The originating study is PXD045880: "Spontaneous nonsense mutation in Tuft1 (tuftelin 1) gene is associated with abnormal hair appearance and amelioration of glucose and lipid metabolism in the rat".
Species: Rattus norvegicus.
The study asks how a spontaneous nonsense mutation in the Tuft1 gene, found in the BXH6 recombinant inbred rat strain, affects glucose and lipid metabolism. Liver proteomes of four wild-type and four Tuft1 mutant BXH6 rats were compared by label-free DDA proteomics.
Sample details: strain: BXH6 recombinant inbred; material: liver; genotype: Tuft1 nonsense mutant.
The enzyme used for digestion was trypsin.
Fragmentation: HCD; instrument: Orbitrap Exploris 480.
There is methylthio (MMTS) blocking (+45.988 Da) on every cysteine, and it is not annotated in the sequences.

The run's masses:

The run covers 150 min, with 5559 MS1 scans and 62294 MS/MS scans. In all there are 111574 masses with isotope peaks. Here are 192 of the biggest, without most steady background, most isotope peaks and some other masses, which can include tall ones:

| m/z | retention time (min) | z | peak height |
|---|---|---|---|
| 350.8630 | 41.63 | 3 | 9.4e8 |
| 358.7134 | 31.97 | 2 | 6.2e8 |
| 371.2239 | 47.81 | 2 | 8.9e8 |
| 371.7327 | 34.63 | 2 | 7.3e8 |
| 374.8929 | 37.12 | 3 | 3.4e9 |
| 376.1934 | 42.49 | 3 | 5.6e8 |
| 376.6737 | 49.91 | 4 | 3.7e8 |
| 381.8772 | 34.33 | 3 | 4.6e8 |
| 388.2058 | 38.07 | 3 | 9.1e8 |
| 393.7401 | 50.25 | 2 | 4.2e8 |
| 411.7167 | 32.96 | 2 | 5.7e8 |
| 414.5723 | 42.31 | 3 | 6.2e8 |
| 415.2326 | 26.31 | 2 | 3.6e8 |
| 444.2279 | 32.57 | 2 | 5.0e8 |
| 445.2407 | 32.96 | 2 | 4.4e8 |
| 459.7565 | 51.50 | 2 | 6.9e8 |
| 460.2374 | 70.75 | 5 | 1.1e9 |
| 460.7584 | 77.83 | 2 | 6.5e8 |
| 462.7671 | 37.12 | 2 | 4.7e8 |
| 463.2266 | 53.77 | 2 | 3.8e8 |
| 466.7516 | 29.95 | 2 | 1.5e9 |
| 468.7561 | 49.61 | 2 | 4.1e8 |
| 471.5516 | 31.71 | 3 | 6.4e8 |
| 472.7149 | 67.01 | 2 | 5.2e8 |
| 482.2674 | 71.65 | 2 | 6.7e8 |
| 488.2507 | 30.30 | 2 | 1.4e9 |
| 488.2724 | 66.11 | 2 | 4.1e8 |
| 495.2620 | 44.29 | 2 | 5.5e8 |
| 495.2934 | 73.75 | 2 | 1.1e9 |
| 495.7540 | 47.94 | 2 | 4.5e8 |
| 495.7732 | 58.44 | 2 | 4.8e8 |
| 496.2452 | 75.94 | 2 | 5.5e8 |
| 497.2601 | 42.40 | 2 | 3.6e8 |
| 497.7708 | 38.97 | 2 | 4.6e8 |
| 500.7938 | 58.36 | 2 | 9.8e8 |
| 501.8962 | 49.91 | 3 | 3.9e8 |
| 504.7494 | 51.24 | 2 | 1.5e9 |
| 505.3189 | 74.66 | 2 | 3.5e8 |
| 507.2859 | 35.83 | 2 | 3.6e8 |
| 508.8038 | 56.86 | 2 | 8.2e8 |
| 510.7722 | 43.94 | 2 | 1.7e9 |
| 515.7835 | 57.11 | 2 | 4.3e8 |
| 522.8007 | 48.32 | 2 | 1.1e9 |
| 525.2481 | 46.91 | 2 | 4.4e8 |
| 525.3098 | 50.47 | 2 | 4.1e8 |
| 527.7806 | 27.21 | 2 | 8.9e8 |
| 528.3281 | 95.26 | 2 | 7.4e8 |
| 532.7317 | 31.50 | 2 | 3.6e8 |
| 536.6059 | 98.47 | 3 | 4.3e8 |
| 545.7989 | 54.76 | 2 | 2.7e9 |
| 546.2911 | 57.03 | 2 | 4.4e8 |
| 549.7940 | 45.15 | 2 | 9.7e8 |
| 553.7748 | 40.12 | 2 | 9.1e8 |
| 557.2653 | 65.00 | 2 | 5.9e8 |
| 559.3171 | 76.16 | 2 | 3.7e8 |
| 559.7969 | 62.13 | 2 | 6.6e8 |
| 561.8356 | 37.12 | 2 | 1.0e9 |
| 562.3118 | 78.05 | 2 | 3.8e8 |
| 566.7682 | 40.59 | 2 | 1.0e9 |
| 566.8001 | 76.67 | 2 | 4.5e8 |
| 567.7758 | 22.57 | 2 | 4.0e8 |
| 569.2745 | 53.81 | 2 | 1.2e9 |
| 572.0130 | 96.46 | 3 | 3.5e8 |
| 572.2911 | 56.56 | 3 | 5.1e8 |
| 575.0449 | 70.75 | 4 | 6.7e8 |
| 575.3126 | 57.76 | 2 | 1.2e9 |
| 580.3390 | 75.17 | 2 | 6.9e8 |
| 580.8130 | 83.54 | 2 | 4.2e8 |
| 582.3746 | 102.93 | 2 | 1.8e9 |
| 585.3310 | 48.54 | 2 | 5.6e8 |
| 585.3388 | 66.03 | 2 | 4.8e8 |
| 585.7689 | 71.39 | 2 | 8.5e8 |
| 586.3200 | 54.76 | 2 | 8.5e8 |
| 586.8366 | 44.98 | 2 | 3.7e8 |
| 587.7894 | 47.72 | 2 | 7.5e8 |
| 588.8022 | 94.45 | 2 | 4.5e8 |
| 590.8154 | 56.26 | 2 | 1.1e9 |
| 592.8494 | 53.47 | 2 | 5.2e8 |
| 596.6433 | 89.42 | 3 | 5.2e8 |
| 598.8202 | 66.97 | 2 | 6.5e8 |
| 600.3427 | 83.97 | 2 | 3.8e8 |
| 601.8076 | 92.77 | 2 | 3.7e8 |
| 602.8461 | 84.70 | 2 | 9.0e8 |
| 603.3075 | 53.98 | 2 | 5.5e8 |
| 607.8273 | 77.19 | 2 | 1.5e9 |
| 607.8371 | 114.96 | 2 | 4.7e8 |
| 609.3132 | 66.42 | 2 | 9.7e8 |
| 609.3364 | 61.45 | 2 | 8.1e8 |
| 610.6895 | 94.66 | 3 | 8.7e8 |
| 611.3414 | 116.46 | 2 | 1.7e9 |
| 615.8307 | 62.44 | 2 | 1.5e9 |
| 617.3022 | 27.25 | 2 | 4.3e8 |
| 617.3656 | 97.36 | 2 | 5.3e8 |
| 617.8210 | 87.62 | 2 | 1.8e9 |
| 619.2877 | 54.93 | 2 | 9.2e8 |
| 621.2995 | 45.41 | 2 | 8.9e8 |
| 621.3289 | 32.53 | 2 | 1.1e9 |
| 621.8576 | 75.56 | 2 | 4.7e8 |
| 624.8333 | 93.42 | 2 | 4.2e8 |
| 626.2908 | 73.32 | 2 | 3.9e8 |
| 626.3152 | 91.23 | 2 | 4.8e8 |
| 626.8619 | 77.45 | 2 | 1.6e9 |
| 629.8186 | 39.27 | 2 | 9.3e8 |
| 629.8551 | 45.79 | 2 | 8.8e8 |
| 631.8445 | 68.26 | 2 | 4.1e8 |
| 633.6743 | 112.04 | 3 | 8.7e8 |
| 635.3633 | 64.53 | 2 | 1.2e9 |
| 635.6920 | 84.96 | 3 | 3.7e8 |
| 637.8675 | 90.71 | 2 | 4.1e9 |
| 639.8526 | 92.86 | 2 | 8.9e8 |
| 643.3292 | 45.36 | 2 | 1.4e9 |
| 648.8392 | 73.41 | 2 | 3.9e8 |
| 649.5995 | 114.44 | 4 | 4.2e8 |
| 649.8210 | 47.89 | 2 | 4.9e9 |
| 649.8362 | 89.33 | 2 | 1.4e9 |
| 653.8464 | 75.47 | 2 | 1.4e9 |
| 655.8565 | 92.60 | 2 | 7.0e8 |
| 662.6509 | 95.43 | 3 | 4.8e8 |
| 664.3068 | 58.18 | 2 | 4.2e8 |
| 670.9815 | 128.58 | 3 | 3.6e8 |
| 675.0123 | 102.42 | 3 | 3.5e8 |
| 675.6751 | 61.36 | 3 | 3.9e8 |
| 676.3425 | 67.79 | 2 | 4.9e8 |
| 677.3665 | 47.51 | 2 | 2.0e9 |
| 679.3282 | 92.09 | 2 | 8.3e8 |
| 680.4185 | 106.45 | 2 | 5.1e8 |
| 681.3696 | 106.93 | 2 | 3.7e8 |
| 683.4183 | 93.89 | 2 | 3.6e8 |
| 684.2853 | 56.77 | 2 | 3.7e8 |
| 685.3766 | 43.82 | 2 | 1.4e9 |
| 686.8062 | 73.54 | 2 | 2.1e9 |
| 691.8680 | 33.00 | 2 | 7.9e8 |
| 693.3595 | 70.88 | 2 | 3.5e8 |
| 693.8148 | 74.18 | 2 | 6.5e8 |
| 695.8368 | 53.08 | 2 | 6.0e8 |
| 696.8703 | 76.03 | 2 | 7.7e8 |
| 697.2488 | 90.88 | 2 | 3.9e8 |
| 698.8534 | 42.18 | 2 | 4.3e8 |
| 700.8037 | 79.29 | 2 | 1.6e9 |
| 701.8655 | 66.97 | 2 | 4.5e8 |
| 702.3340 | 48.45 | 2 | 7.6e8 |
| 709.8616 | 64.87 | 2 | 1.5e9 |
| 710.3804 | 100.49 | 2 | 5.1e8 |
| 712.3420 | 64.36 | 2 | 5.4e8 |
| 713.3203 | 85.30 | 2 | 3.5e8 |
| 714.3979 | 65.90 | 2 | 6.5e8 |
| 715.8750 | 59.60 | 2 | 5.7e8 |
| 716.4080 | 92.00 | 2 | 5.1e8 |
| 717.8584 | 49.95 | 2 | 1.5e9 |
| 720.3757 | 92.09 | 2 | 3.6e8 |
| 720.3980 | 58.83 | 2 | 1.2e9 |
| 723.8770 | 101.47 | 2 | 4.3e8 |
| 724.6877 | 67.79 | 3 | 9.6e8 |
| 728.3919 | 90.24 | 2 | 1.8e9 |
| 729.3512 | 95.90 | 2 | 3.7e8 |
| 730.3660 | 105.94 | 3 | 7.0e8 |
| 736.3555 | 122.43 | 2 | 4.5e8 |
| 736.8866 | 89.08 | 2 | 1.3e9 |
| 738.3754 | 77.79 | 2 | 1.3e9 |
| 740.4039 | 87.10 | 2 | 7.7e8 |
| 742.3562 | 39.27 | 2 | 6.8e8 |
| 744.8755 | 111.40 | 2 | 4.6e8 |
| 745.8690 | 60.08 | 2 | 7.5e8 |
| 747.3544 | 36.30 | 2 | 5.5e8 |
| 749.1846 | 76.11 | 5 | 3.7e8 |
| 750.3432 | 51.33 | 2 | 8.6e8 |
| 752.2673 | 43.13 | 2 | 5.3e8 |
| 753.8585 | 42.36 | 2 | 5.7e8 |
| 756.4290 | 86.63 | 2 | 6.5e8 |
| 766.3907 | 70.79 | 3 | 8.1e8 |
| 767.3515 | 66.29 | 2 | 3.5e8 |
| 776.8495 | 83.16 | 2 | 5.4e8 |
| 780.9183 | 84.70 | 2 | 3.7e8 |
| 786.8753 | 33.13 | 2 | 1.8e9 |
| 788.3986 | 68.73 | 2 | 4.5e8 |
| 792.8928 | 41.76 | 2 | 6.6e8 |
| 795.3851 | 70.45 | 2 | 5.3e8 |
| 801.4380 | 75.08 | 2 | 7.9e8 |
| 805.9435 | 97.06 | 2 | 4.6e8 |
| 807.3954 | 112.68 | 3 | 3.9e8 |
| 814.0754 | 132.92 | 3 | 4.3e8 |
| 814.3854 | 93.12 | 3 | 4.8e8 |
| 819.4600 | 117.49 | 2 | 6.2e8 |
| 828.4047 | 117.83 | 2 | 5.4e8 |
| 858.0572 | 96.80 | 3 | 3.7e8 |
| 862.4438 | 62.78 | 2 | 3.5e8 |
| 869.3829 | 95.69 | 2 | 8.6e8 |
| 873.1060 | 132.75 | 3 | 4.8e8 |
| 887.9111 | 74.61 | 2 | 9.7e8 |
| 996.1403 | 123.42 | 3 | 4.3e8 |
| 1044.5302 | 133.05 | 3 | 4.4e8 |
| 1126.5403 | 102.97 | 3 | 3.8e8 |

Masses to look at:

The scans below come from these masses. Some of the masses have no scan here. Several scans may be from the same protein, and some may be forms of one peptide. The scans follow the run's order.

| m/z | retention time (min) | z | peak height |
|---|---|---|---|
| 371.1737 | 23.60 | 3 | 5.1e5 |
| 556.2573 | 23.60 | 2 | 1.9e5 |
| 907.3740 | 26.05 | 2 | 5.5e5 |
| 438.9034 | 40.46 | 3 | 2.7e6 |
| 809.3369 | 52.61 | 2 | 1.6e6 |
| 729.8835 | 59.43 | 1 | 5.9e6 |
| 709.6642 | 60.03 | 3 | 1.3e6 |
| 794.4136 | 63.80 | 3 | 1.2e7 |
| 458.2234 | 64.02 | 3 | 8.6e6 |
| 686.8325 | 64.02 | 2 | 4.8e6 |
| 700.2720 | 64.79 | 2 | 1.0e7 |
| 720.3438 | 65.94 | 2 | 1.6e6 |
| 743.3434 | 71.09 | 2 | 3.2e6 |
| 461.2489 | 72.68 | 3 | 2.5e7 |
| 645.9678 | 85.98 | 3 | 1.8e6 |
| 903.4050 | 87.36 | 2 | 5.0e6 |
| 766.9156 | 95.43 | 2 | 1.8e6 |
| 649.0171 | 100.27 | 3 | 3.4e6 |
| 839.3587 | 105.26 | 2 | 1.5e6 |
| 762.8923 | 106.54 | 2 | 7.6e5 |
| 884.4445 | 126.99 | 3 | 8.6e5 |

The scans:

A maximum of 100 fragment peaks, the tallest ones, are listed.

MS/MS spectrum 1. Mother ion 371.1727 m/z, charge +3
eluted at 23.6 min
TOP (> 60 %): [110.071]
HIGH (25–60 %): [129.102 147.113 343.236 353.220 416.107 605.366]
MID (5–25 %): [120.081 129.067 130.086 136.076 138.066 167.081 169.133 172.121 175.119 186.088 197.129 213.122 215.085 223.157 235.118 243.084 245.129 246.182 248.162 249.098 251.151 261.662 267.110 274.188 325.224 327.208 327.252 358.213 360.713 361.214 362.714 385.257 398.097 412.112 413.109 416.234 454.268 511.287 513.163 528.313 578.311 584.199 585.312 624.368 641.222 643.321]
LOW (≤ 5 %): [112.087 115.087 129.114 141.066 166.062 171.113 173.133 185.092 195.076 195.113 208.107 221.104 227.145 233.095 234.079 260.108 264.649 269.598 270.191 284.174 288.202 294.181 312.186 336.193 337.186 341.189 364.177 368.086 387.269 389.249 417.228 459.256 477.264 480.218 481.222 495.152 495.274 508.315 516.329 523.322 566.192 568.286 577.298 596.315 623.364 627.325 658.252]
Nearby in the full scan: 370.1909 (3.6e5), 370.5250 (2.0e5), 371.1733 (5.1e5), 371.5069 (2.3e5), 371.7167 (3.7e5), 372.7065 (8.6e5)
Ranked matches:
1. EHCPAGQPVK (very strong)
Peak annotations: 147.11 -> y1, 246.18 -> y2, 343.24 -> y3, 172.12 -> y3^2, 528.31 -> y5, 267.11 -> b2, 416.11 -> b3, 513.16 -> b4, 584.20 -> b5, 641.22 -> b6, 129.10 -> y1-H2O, 130.09 -> y1-NH3, 325.22 -> y3-H2O, 454.27 -> y4-NH3, 511.29 -> y5-NH3, 249.10 -> b2-H2O, 398.10 -> b3-H2O, 495.15 -> b4-H2O, 566.19 -> b5-H2O, 110.07 -> immonium H

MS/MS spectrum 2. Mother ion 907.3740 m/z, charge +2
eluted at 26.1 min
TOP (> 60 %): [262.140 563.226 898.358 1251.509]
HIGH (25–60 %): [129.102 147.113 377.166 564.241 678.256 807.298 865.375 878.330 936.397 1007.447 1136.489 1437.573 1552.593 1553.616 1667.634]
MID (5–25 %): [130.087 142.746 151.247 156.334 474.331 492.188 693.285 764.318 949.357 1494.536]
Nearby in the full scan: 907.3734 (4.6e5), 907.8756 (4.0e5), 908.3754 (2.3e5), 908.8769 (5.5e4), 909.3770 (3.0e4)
Ranked matches:
1. YREDEATAAEDADDDK (very strong)
Peak annotations: 147.11 -> y1, 262.14 -> y2, 377.17 -> y3, 492.19 -> y4, 563.23 -> y5, 678.26 -> y6, 807.30 -> y7, 878.33 -> y8, 949.36 -> y9, 564.24 -> b4, 693.29 -> b5, 764.32 -> b6, 865.38 -> b7, 936.40 -> b8, 1007.45 -> b9, 1136.49 -> b10, 1251.51 -> b11, 1437.57 -> b13, 1552.59 -> b14, 1667.63 -> b15, 129.10 -> y1-H2O, 130.09 -> y1-NH3, 898.36 -> parent-H2O^2

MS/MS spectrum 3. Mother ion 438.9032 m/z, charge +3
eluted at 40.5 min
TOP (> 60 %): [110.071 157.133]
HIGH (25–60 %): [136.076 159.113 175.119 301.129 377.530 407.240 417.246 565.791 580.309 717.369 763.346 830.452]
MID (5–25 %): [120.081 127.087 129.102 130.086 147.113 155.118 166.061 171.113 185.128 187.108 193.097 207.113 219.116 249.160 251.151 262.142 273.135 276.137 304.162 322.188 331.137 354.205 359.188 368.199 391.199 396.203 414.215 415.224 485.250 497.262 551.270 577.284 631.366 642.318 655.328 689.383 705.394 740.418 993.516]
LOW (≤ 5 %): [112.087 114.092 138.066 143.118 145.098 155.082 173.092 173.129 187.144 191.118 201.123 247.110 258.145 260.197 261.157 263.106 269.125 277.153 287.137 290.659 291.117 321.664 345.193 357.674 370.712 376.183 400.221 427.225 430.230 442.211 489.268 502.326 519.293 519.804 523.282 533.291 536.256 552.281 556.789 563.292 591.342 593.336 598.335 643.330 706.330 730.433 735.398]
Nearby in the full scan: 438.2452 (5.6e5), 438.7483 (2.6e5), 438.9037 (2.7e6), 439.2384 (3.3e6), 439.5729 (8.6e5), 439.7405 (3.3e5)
Ranked matches:
1. AIHYLHYIER (very strong)
Peak annotations: 175.12 -> y1, 304.16 -> y2, 417.25 -> y3, 580.31 -> y4, 290.66 -> y4^2, 717.37 -> y5, 359.19 -> y5^2, 830.45 -> y6, 993.52 -> y7, 497.26 -> y7^2, 565.79 -> y8^2, 377.53 -> y8^3, 415.22 -> y9^3, 185.13 -> b2, 322.19 -> b3, 485.25 -> b4, 598.34 -> b5, 735.40 -> b6, 368.20 -> b6^2, 287.14 -> y2-NH3, 400.22 -> y3-NH3, 556.79 -> y8-H2O^2, 157.13 -> a2, 249.16 -> YL-CO internal, 251.15 -> IH internal, 273.14 -> HY-CO internal, 277.15 -> YL internal, 301.13 -> HY internal, 414.22 -> IHY internal, 551.27 -> HYLH internal, 110.07 -> immonium H, 112.09 -> immonium R-NH3, 136.08 -> immonium Y

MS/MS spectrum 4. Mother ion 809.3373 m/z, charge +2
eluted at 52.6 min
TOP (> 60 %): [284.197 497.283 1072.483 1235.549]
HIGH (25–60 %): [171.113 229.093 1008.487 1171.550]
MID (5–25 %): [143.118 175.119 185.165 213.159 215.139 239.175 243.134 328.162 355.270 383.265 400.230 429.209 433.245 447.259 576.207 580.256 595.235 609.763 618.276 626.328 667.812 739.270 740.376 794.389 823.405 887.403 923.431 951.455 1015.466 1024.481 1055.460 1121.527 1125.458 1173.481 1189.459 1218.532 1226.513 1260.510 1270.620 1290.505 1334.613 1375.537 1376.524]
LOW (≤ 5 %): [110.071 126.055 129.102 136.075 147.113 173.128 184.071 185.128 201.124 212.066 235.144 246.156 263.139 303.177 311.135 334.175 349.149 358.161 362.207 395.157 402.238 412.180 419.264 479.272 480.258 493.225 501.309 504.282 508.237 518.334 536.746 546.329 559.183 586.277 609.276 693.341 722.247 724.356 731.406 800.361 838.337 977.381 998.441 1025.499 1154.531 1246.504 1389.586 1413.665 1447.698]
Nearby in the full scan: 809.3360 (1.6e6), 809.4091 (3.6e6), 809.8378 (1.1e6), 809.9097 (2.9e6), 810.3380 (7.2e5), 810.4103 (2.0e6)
Ranked matches:
1. LEDSCTETISSSGDK (strong)
Peak annotations: 147.11 -> y1, 493.23 -> y5, 580.26 -> y6, 693.34 -> y7, 794.39 -> y8, 923.43 -> y9, 1024.48 -> y10, 1173.48 -> y11, 1260.51 -> y12, 1375.54 -> y13, 243.13 -> b2, 358.16 -> b3, 129.10 -> y1-H2O, 215.14 -> a2
Further peaks fit a co-eluting peptide: VALVYGQM(+15.99)NEPPGAR, charge 2, m/z 809.41; its peaks: 171.11 -> b2, 175.12 -> y1, 246.16 -> y2, 284.20 -> b3, 303.18 -> y3, 383.27 -> b4, 400.23 -> y4, 497.28 -> y5, 546.33 -> b5, 626.33 -> y6, 731.41 -> b7, 887.40 -> y8, 1015.47 -> y9, 1072.48 -> y10, 1121.53 -> b10, 1235.55 -> y11, 1334.61 -> y12, 1447.70 -> y13

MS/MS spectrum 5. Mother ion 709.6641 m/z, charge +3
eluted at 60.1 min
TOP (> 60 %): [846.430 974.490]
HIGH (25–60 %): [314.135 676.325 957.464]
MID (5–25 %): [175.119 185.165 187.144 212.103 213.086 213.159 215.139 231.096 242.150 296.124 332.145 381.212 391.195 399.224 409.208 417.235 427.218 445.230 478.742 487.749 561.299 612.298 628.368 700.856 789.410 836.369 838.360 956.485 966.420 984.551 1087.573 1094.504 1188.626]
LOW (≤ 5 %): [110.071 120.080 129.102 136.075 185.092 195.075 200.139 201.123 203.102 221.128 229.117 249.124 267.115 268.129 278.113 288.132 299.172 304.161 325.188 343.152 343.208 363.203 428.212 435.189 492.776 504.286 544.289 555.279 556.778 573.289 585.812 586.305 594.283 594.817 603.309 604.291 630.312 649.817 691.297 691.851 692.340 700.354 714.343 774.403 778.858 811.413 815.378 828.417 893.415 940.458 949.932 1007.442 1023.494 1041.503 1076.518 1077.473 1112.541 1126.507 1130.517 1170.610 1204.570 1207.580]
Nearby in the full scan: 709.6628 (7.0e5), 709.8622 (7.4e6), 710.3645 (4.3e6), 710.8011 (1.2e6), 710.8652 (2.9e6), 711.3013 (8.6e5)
Ranked matches:
1. LDNLDEEWATEHANQVSR (strong)
Peak annotations: 175.12 -> y1, 811.41 -> y7, 940.46 -> y8, 1041.50 -> y9, 1112.54 -> y10, 556.78 -> y10^2, 649.82 -> y11^2, 714.34 -> y12^2, 778.86 -> y13^2, 836.37 -> y14^2, 949.93 -> y16^2, 1007.44 -> y17^2, 229.12 -> b2, 343.21 -> y3-H2O, 1023.49 -> y9-H2O, 201.12 -> a2, 110.07 -> immonium H
Further peaks fit a co-eluting peptide: ETTIQGLDGLSER, charge 2, m/z 709.86; its peaks: 231.10 -> b2, 304.16 -> y2, 332.15 -> b3, 391.20 -> y3, 445.23 -> b4, 561.30 -> y5, 573.29 -> b5, 630.31 -> b6, 676.33 -> y6, 789.41 -> y7, 846.43 -> y8, 974.49 -> y9, 1087.57 -> y10, 1188.63 -> y11

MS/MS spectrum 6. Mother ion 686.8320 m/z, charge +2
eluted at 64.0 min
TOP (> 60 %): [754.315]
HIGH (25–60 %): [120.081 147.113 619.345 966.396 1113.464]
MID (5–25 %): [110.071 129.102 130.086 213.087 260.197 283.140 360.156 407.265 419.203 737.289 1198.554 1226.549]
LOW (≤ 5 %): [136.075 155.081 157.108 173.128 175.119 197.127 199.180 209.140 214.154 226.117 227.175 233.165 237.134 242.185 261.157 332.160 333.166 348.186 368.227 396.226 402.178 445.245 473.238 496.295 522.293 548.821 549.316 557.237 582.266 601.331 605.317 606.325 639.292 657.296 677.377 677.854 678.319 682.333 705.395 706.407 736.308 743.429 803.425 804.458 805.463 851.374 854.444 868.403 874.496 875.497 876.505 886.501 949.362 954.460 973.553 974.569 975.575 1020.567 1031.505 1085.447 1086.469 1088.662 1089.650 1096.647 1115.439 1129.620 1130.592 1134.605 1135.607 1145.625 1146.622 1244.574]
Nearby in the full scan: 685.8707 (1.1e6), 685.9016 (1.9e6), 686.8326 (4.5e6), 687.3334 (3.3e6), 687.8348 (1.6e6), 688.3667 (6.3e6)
Ranked matches:
1. RFDYGDPDFIK (very strong)
Peak annotations: 147.11 -> y1, 260.20 -> y2, 407.27 -> y3, 522.29 -> y4, 619.35 -> y5, 954.46 -> y8, 419.20 -> b3, 582.27 -> b4, 639.29 -> b5, 754.32 -> b6, 851.37 -> b7, 966.40 -> b8, 1113.46 -> b9, 557.24 -> b9^2, 1226.55 -> b10, 129.10 -> y1-H2O, 130.09 -> y1-NH3, 242.19 -> y2-H2O, 601.33 -> y5-H2O, 402.18 -> b3-NH3, 736.31 -> b6-H2O, 737.29 -> b6-NH3, 949.36 -> b8-NH3, 1198.55 -> a10, 678.32 -> parent-NH3^2, 213.09 -> DP internal, 233.17 -> FI-CO internal, 261.16 -> FI internal, 360.16 -> PDF internal, 473.24 -> PDFI internal, 120.08 -> immonium F, 136.08 -> immonium Y

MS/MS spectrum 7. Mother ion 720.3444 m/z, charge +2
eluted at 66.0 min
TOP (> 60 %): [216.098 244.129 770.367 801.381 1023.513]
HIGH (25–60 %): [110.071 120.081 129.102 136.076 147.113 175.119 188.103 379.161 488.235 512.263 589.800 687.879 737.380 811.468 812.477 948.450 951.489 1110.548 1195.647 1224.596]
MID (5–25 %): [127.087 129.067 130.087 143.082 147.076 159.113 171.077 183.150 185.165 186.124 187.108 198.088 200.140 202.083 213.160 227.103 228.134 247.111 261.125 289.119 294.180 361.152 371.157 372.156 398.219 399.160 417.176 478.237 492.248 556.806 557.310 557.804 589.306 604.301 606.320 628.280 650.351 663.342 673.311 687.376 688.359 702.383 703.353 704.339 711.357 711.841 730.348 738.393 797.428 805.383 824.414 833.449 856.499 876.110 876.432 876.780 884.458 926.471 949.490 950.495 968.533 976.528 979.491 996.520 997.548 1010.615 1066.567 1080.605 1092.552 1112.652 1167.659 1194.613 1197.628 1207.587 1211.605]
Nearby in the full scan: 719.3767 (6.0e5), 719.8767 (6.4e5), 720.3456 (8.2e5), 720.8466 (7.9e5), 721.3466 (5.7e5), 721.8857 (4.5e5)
Ranked matches:
1. NTNSPEFEQVFK (very strong)
Peak annotations: 147.11 -> y1, 294.18 -> y2, 650.35 -> y5, 797.43 -> y6, 926.47 -> y7, 1023.51 -> y8, 512.26 -> y8^2, 1110.55 -> y9, 1224.60 -> y10, 216.10 -> b2, 417.18 -> b4, 129.10 -> y1-H2O, 130.09 -> y1-NH3, 1092.55 -> y9-H2O, 198.09 -> b2-H2O, 399.16 -> b4-H2O, 188.10 -> a2, 711.84 -> parent-NH3^2, 120.08 -> immonium F

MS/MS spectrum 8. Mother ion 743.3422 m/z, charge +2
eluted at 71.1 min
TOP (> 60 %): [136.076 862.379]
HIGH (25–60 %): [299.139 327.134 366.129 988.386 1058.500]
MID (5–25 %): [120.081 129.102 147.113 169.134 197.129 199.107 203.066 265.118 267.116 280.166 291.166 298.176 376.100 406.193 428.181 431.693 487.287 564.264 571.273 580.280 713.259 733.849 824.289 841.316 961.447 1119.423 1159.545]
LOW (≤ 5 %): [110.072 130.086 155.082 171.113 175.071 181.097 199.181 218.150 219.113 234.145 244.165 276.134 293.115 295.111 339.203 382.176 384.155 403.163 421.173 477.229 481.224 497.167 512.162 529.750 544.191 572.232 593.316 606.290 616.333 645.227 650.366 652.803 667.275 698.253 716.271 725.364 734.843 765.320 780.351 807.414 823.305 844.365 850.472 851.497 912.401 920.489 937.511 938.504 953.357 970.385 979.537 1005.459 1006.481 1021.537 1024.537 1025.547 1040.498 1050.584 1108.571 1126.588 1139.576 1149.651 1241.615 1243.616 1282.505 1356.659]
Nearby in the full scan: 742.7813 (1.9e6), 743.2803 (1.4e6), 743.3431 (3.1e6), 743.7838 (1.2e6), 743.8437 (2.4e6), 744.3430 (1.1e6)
Ranked matches:
1. YYTPVPCEPATAK (very strong)
Peak annotations: 147.11 -> y1, 218.15 -> y2, 487.29 -> y5, 616.33 -> y6, 765.32 -> y7, 862.38 -> y8, 431.69 -> y8^2, 961.45 -> y9, 481.22 -> y9^2, 1058.50 -> y10, 529.75 -> y10^2, 1159.55 -> y11, 580.28 -> y11^2, 327.13 -> b2, 428.18 -> b3, 129.10 -> y1-H2O, 130.09 -> y1-NH3, 844.37 -> y8-H2O, 1040.50 -> y10-H2O, 571.27 -> y11-H2O^2, 652.80 -> y12-H2O^2, 606.29 -> b5-H2O, 299.14 -> a2, 169.13 -> PV-CO internal, 171.11 -> TP-CO internal, 181.10 -> TP-H2O internal, 197.13 -> PV internal, 199.11 -> TP internal, 265.12 -> YT internal, 280.17 -> TPV-H2O internal, 298.18 -> TPV internal, 376.10 -> PCE internal, 544.19 -> PCEPA internal, 136.08 -> immonium Y

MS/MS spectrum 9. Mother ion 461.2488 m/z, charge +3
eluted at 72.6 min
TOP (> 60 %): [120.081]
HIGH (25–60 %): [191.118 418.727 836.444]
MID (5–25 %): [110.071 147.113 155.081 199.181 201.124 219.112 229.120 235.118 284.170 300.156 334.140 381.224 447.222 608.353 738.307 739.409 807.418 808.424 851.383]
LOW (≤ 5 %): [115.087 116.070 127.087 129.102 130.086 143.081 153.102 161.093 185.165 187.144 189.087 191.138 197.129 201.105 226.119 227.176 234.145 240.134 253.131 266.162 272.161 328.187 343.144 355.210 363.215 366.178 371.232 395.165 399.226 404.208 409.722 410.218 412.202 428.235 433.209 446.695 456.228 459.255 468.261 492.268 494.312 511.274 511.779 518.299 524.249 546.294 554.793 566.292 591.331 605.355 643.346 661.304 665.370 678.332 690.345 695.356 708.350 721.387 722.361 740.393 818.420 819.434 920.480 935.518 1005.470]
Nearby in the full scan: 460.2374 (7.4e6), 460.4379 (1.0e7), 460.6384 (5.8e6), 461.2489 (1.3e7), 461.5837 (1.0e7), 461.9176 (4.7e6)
Ranked matches:
1. FADIVPMNLPHK (very strong)
Peak annotations: 147.11 -> y1, 284.17 -> y2, 381.22 -> y3, 191.12 -> y3^2, 494.31 -> y4, 608.35 -> y5, 836.44 -> y7, 418.73 -> y7^2, 935.52 -> y8, 468.26 -> y8^2, 219.11 -> b2, 334.14 -> b3, 447.22 -> b4, 546.29 -> b5, 643.35 -> b6, 129.10 -> y1-H2O, 130.09 -> y1-NH3, 266.16 -> y2-H2O, 363.22 -> y3-H2O, 591.33 -> y5-NH3, 722.36 -> y6-NH3, 410.22 -> y7-NH3^2, 201.11 -> b2-H2O, 518.30 -> a5, 197.13 -> VP internal, 201.12 -> DI-CO internal, 229.12 -> DI internal, 235.12 -> PH internal, 300.16 -> ADI internal, 328.19 -> DIV internal, 343.14 -> PMN internal, 399.23 -> ADIV internal, 456.23 -> PMNL internal, 690.35 -> PMNLPH internal, 110.07 -> immonium H, 120.08 -> immonium F

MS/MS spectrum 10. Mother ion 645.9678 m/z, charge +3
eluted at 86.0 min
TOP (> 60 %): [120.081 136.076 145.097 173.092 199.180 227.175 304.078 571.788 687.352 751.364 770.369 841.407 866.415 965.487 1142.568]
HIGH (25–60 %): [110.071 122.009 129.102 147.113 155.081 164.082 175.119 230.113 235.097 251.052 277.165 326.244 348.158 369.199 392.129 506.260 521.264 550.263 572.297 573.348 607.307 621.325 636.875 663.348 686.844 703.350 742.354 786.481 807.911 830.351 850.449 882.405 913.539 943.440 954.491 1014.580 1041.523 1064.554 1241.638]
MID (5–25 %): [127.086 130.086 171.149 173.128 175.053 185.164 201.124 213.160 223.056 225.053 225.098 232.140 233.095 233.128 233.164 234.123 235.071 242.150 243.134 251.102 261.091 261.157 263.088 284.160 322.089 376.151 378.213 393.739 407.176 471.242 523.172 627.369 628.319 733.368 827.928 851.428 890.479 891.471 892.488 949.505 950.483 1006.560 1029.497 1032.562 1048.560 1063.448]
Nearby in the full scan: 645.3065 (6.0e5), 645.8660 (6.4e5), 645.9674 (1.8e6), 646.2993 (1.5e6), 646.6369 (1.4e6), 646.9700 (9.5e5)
Ranked matches:
1. ATCIEMVTSLAYTHHGR (very strong)
Peak annotations: 175.12 -> y1, 232.14 -> y2, 369.20 -> y3, 506.26 -> y4, 607.31 -> y5, 770.37 -> y6, 841.41 -> y7, 954.49 -> y8, 1041.52 -> y9, 521.26 -> y9^2, 1142.57 -> y10, 571.79 -> y10^2, 1241.64 -> y11, 621.33 -> y11^2, 686.84 -> y12^2, 751.36 -> y13^2, 807.91 -> y14^2, 882.41 -> y15^2, 173.09 -> b2, 322.09 -> b3, 742.35 -> y13-H2O^2, 155.08 -> b2-H2O, 304.08 -> b3-H2O, 145.10 -> a2, 392.13 -> CIE internal, 523.17 -> CIEM internal, 110.07 -> immonium H, 136.08 -> immonium Y

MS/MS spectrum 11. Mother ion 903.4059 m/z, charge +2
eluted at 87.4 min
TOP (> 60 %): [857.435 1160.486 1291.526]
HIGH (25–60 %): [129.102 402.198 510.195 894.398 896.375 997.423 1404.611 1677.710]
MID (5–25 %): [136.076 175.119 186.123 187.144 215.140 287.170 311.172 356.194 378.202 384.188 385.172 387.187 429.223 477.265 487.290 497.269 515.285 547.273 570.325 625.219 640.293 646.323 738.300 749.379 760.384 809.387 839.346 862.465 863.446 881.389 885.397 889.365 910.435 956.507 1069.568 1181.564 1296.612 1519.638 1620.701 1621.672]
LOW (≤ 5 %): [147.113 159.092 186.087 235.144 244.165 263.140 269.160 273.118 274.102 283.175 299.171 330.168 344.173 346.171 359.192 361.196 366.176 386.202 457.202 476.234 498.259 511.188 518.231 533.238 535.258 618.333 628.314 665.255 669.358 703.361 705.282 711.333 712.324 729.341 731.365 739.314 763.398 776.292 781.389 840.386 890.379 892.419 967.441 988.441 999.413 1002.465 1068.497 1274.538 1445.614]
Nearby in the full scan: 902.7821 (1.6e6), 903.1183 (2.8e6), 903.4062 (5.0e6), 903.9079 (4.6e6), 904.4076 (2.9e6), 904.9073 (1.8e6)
Ranked matches:
1. KGTDIMYTGTLDCWR (very strong)
Peak annotations: 175.12 -> y1, 361.20 -> y2, 510.20 -> y3, 625.22 -> y4, 738.30 -> y5, 839.35 -> y6, 896.38 -> y7, 997.42 -> y8, 1160.49 -> y9, 1291.53 -> y10, 1404.61 -> y11, 1519.64 -> y12, 1620.70 -> y13, 1677.71 -> y14, 186.12 -> b2, 287.17 -> b3, 402.20 -> b4, 515.29 -> b5, 646.32 -> b6, 809.39 -> b7, 910.44 -> b8, 1068.50 -> b10, 1296.61 -> b12, 1445.61 -> b13, 344.17 -> y2-NH3, 269.16 -> b3-H2O, 384.19 -> b4-H2O, 385.17 -> b4-NH3, 497.27 -> b5-H2O, 498.26 -> b5-NH3, 628.31 -> b6-H2O, 892.42 -> b8-H2O, 640.29 -> b12-NH3^2, 487.29 -> a5, 781.39 -> a7, 894.40 -> parent-H2O^2, 187.14 -> TL-CO internal, 215.14 -> TL internal, 274.10 -> GTD internal, 330.17 -> TDI internal, 387.19 -> GTDI internal, 136.08 -> immonium Y, 159.09 -> immonium W

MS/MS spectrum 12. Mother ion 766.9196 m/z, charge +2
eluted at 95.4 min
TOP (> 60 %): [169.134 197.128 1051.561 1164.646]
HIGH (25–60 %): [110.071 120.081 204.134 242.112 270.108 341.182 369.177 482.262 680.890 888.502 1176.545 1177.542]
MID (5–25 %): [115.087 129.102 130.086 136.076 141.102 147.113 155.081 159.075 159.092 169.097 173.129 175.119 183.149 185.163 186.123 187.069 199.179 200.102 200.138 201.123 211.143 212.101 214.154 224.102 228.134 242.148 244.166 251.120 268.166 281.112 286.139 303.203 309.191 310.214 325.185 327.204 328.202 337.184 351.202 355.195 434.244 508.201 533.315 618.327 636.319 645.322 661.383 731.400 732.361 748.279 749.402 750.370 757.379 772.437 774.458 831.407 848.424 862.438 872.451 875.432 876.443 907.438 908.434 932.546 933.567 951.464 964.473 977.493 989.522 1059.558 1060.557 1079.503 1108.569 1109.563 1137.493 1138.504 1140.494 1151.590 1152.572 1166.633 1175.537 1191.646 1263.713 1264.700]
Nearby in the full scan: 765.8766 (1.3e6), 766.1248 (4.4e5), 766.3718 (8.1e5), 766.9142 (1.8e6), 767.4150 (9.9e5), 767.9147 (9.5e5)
Ranked matches:
1. GDPVIYNLQVMVGK (strong)
Peak annotations: 147.11 -> y1, 204.13 -> y2, 303.20 -> y3, 434.24 -> y4, 533.32 -> y5, 774.46 -> y7, 888.50 -> y8, 1051.56 -> y9, 1164.65 -> y10, 1263.71 -> y11, 680.89 -> y12^2, 270.11 -> b3, 369.18 -> b4, 482.26 -> b5, 645.32 -> b6, 872.45 -> b8, 129.10 -> y1-H2O, 130.09 -> y1-NH3, 186.12 -> y2-H2O, 242.11 -> a3, 341.18 -> a4, 310.21 -> PVI internal, 136.08 -> immonium Y

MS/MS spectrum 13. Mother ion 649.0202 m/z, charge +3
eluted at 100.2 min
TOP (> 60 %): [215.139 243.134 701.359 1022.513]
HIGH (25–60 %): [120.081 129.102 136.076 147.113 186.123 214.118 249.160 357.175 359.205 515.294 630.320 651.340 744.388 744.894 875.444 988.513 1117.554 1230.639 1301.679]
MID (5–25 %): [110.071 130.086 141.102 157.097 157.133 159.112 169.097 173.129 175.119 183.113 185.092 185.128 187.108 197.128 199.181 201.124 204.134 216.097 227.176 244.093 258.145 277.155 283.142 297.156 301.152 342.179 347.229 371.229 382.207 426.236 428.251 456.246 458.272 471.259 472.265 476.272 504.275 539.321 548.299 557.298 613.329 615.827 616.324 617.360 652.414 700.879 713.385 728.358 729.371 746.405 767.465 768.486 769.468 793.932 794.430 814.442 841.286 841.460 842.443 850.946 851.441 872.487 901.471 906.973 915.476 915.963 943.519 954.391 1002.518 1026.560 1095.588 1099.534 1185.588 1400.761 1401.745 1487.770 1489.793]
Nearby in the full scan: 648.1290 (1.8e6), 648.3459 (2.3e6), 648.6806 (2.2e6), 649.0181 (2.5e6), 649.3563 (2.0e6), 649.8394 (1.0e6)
Ranked matches:
1. SPQLLIYGATSLADGVPSR (very strong)
Peak annotations: 175.12 -> y1, 359.21 -> y3, 458.27 -> y4, 515.29 -> y5, 630.32 -> y6, 701.36 -> y7, 814.44 -> y8, 901.47 -> y9, 1002.52 -> y10, 185.09 -> b2, 426.24 -> b4, 539.32 -> b5, 872.49 -> b8, 943.52 -> b9, 1487.77 -> b15, 342.18 -> y3-NH3, 1026.56 -> b10-H2O, 157.10 -> a2, 244.09 -> ADG internal, 357.18 -> LADG internal, 136.08 -> immonium Y
Further peaks fit a co-eluting peptide: LYFEELSLER, charge 2, m/z 649.84; its peaks: 277.16 -> b2, 504.28 -> y4, 617.36 -> y5, 746.41 -> y6, 875.44 -> y7, 1022.51 -> y8

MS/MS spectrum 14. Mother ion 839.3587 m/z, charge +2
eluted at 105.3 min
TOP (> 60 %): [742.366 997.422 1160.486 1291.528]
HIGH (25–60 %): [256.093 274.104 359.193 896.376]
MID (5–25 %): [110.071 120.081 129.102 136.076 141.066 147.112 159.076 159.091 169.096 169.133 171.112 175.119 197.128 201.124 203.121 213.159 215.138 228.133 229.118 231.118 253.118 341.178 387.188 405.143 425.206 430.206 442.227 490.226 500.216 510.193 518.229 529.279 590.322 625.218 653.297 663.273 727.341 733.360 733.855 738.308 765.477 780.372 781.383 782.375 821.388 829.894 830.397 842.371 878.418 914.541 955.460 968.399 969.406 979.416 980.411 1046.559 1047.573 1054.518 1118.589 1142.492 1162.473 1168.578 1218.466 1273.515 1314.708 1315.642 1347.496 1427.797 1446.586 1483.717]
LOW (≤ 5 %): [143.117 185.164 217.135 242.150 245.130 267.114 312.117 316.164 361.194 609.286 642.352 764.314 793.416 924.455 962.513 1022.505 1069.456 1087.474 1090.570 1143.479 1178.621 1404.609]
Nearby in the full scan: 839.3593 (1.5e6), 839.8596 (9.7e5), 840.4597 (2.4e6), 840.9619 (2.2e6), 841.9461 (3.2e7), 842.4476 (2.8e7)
Compared with scan 11, the neutral mass is about 128.09 Da lighter. Shared peaks include that scan's y3, y4, y5, y7, y8, y9, y10 and y11. Shifted by that mass: scan 11's b3 to 159.08 (b2 here), b4 to 274.10 (b3 here), b5 to 387.19 (b4 here), b6 to 518.23 (b5 here).
Ranked matches:
1. GTDIMYTGTLDCWR (very strong)
Peak annotations: 175.12 -> y1, 361.19 -> y2, 510.19 -> y3, 625.22 -> y4, 738.31 -> y5, 896.38 -> y7, 997.42 -> y8, 1160.49 -> y9, 1291.53 -> y10, 1404.61 -> y11, 159.08 -> b2, 274.10 -> b3, 387.19 -> b4, 518.23 -> b5, 979.42 -> y8-H2O, 1273.52 -> y10-H2O, 141.07 -> b2-H2O, 256.09 -> b3-H2O, 500.22 -> b5-H2O, 359.19 -> a4, 197.13 -> TL-H2O internal, 201.12 -> DI-CO internal, 215.14 -> TL internal, 217.14 -> IM-CO internal, 229.12 -> DI internal, 245.13 -> IM internal, 136.08 -> immonium Y, 159.09 -> immonium W, 980.41 -> y8-H2O+i

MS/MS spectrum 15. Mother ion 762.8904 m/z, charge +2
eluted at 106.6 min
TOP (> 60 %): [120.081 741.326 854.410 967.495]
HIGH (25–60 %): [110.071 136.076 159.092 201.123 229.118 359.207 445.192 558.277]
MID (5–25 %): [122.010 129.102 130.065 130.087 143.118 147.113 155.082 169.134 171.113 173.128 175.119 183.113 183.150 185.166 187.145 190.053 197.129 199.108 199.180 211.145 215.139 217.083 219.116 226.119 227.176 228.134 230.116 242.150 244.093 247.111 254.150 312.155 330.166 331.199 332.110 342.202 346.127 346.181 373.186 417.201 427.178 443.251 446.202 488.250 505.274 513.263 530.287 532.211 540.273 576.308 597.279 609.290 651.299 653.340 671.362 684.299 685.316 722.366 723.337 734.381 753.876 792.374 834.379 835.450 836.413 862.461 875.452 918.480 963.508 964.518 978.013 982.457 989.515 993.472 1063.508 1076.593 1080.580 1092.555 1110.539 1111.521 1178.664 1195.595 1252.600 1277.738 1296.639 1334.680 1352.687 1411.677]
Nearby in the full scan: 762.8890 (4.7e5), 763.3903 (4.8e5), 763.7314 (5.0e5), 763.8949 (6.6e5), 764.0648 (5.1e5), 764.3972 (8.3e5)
Ranked matches:
1. LDTDILLGSTCSLK (very strong)
Peak annotations: 147.11 -> y1, 597.28 -> y5, 684.30 -> y6, 741.33 -> y7, 854.41 -> y8, 967.50 -> y9, 1080.58 -> y10, 1195.60 -> y11, 1411.68 -> y13, 229.12 -> b2, 330.17 -> b3, 445.19 -> b4, 558.28 -> b5, 671.36 -> b6, 129.10 -> y1-H2O, 130.09 -> y1-NH3, 312.16 -> b3-H2O, 427.18 -> b4-H2O, 201.12 -> a2, 417.20 -> a4, 753.88 -> parent-H2O^2, 332.11 -> DTD internal, 342.20 -> DIL internal, 443.25 -> TDIL internal

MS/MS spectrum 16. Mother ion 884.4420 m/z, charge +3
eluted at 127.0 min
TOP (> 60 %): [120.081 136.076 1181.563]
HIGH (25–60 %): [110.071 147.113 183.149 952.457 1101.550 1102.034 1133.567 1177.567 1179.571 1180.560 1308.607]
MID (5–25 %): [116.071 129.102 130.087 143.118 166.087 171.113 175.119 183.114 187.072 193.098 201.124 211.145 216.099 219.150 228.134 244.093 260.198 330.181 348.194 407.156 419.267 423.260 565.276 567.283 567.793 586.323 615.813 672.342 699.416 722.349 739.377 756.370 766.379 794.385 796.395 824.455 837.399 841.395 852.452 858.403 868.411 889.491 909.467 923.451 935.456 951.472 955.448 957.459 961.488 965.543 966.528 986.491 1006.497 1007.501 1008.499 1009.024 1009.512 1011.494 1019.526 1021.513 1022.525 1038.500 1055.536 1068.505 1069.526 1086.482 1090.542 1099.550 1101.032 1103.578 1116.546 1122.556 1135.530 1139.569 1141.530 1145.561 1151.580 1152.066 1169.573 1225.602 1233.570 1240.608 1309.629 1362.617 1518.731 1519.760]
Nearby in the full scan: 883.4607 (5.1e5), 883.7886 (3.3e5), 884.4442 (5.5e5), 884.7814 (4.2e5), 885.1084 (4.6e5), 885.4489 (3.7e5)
Ranked matches:
1. TPHLVNLNEDPLMSECLLYYIK (very strong)
Peak annotations: 147.11 -> y1, 260.20 -> y2, 423.26 -> y3, 586.32 -> y4, 699.42 -> y5, 961.49 -> y7, 1090.54 -> y8, 1177.57 -> y9, 1308.61 -> y10, 1518.73 -> y12, 1102.03 -> y18^2, 889.49 -> b8, 1133.57 -> b10, 567.28 -> b10^2, 615.81 -> b11^2, 672.34 -> b12^2, 129.10 -> y1-H2O, 130.09 -> y1-NH3, 1116.55 -> b10-NH3, 837.40 -> b15-NH3^2, 171.11 -> a2, 110.07 -> immonium H, 136.08 -> immonium Y

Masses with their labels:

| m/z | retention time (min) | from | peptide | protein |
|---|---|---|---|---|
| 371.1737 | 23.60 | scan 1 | EHCPAGQPVK | Prpf8 |
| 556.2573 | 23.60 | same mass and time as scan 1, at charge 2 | EHCPAGQPVK | Prpf8 |
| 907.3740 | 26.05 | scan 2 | YREDEATAAEDADDDK | Ctnnbl1 |
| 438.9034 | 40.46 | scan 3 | AIHYLHYIER | Mrps5 |
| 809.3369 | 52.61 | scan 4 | LEDSCTETISSSGDK | Akap1 |
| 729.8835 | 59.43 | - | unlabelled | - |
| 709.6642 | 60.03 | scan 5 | LDNLDEEWATEHANQVSR | Odr4 |
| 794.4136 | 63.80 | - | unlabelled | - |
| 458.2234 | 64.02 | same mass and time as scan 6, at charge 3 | RFDYGDPDFIK | Cyp2d3 |
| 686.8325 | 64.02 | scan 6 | RFDYGDPDFIK | Cyp2d3 |
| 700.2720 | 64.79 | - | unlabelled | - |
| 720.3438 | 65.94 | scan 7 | NTNSPEFEQVFK | Cc2d1b |
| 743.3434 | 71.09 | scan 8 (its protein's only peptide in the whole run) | YYTPVPCEPATAK | Stat5b (rests on one peptide) |
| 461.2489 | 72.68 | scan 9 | FADIVPMNLPHK | Cyp2d3 |
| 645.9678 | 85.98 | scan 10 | ATCIEMVTSLAYTHHGR | Psmd5 |
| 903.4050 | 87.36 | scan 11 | KGTDIMYTGTLDCWR | Slc25a5 |
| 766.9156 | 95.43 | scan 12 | GDPVIYNLQVMVGK | Fndc3a |
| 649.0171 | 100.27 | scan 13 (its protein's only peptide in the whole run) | SPQLLIYGATSLADGVPSR | Ig-like domain-containing protein (A0A0G2JZW1) (rests on one peptide) |
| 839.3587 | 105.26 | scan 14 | GTDIMYTGTLDCWR | Slc25a5 |
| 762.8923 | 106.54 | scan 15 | LDTDILLGSTCSLK | Pgp |
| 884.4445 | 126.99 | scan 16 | TPHLVNLNEDPLMSECLLYYIK | Kif1b (or a close relative) |

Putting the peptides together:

- Scans 6 and 9: 2 peptides of Cytochrome P450 2D3 (Cyp2d3, P12938). These scans cover residues 197-207 and 369-380 of its 500 residues.
- Scans 11 and 14: 2 peptides of ADP/ATP translocase 2 (Slc25a5, Q09073). These scans cover residues 245-259 of its 298 residues.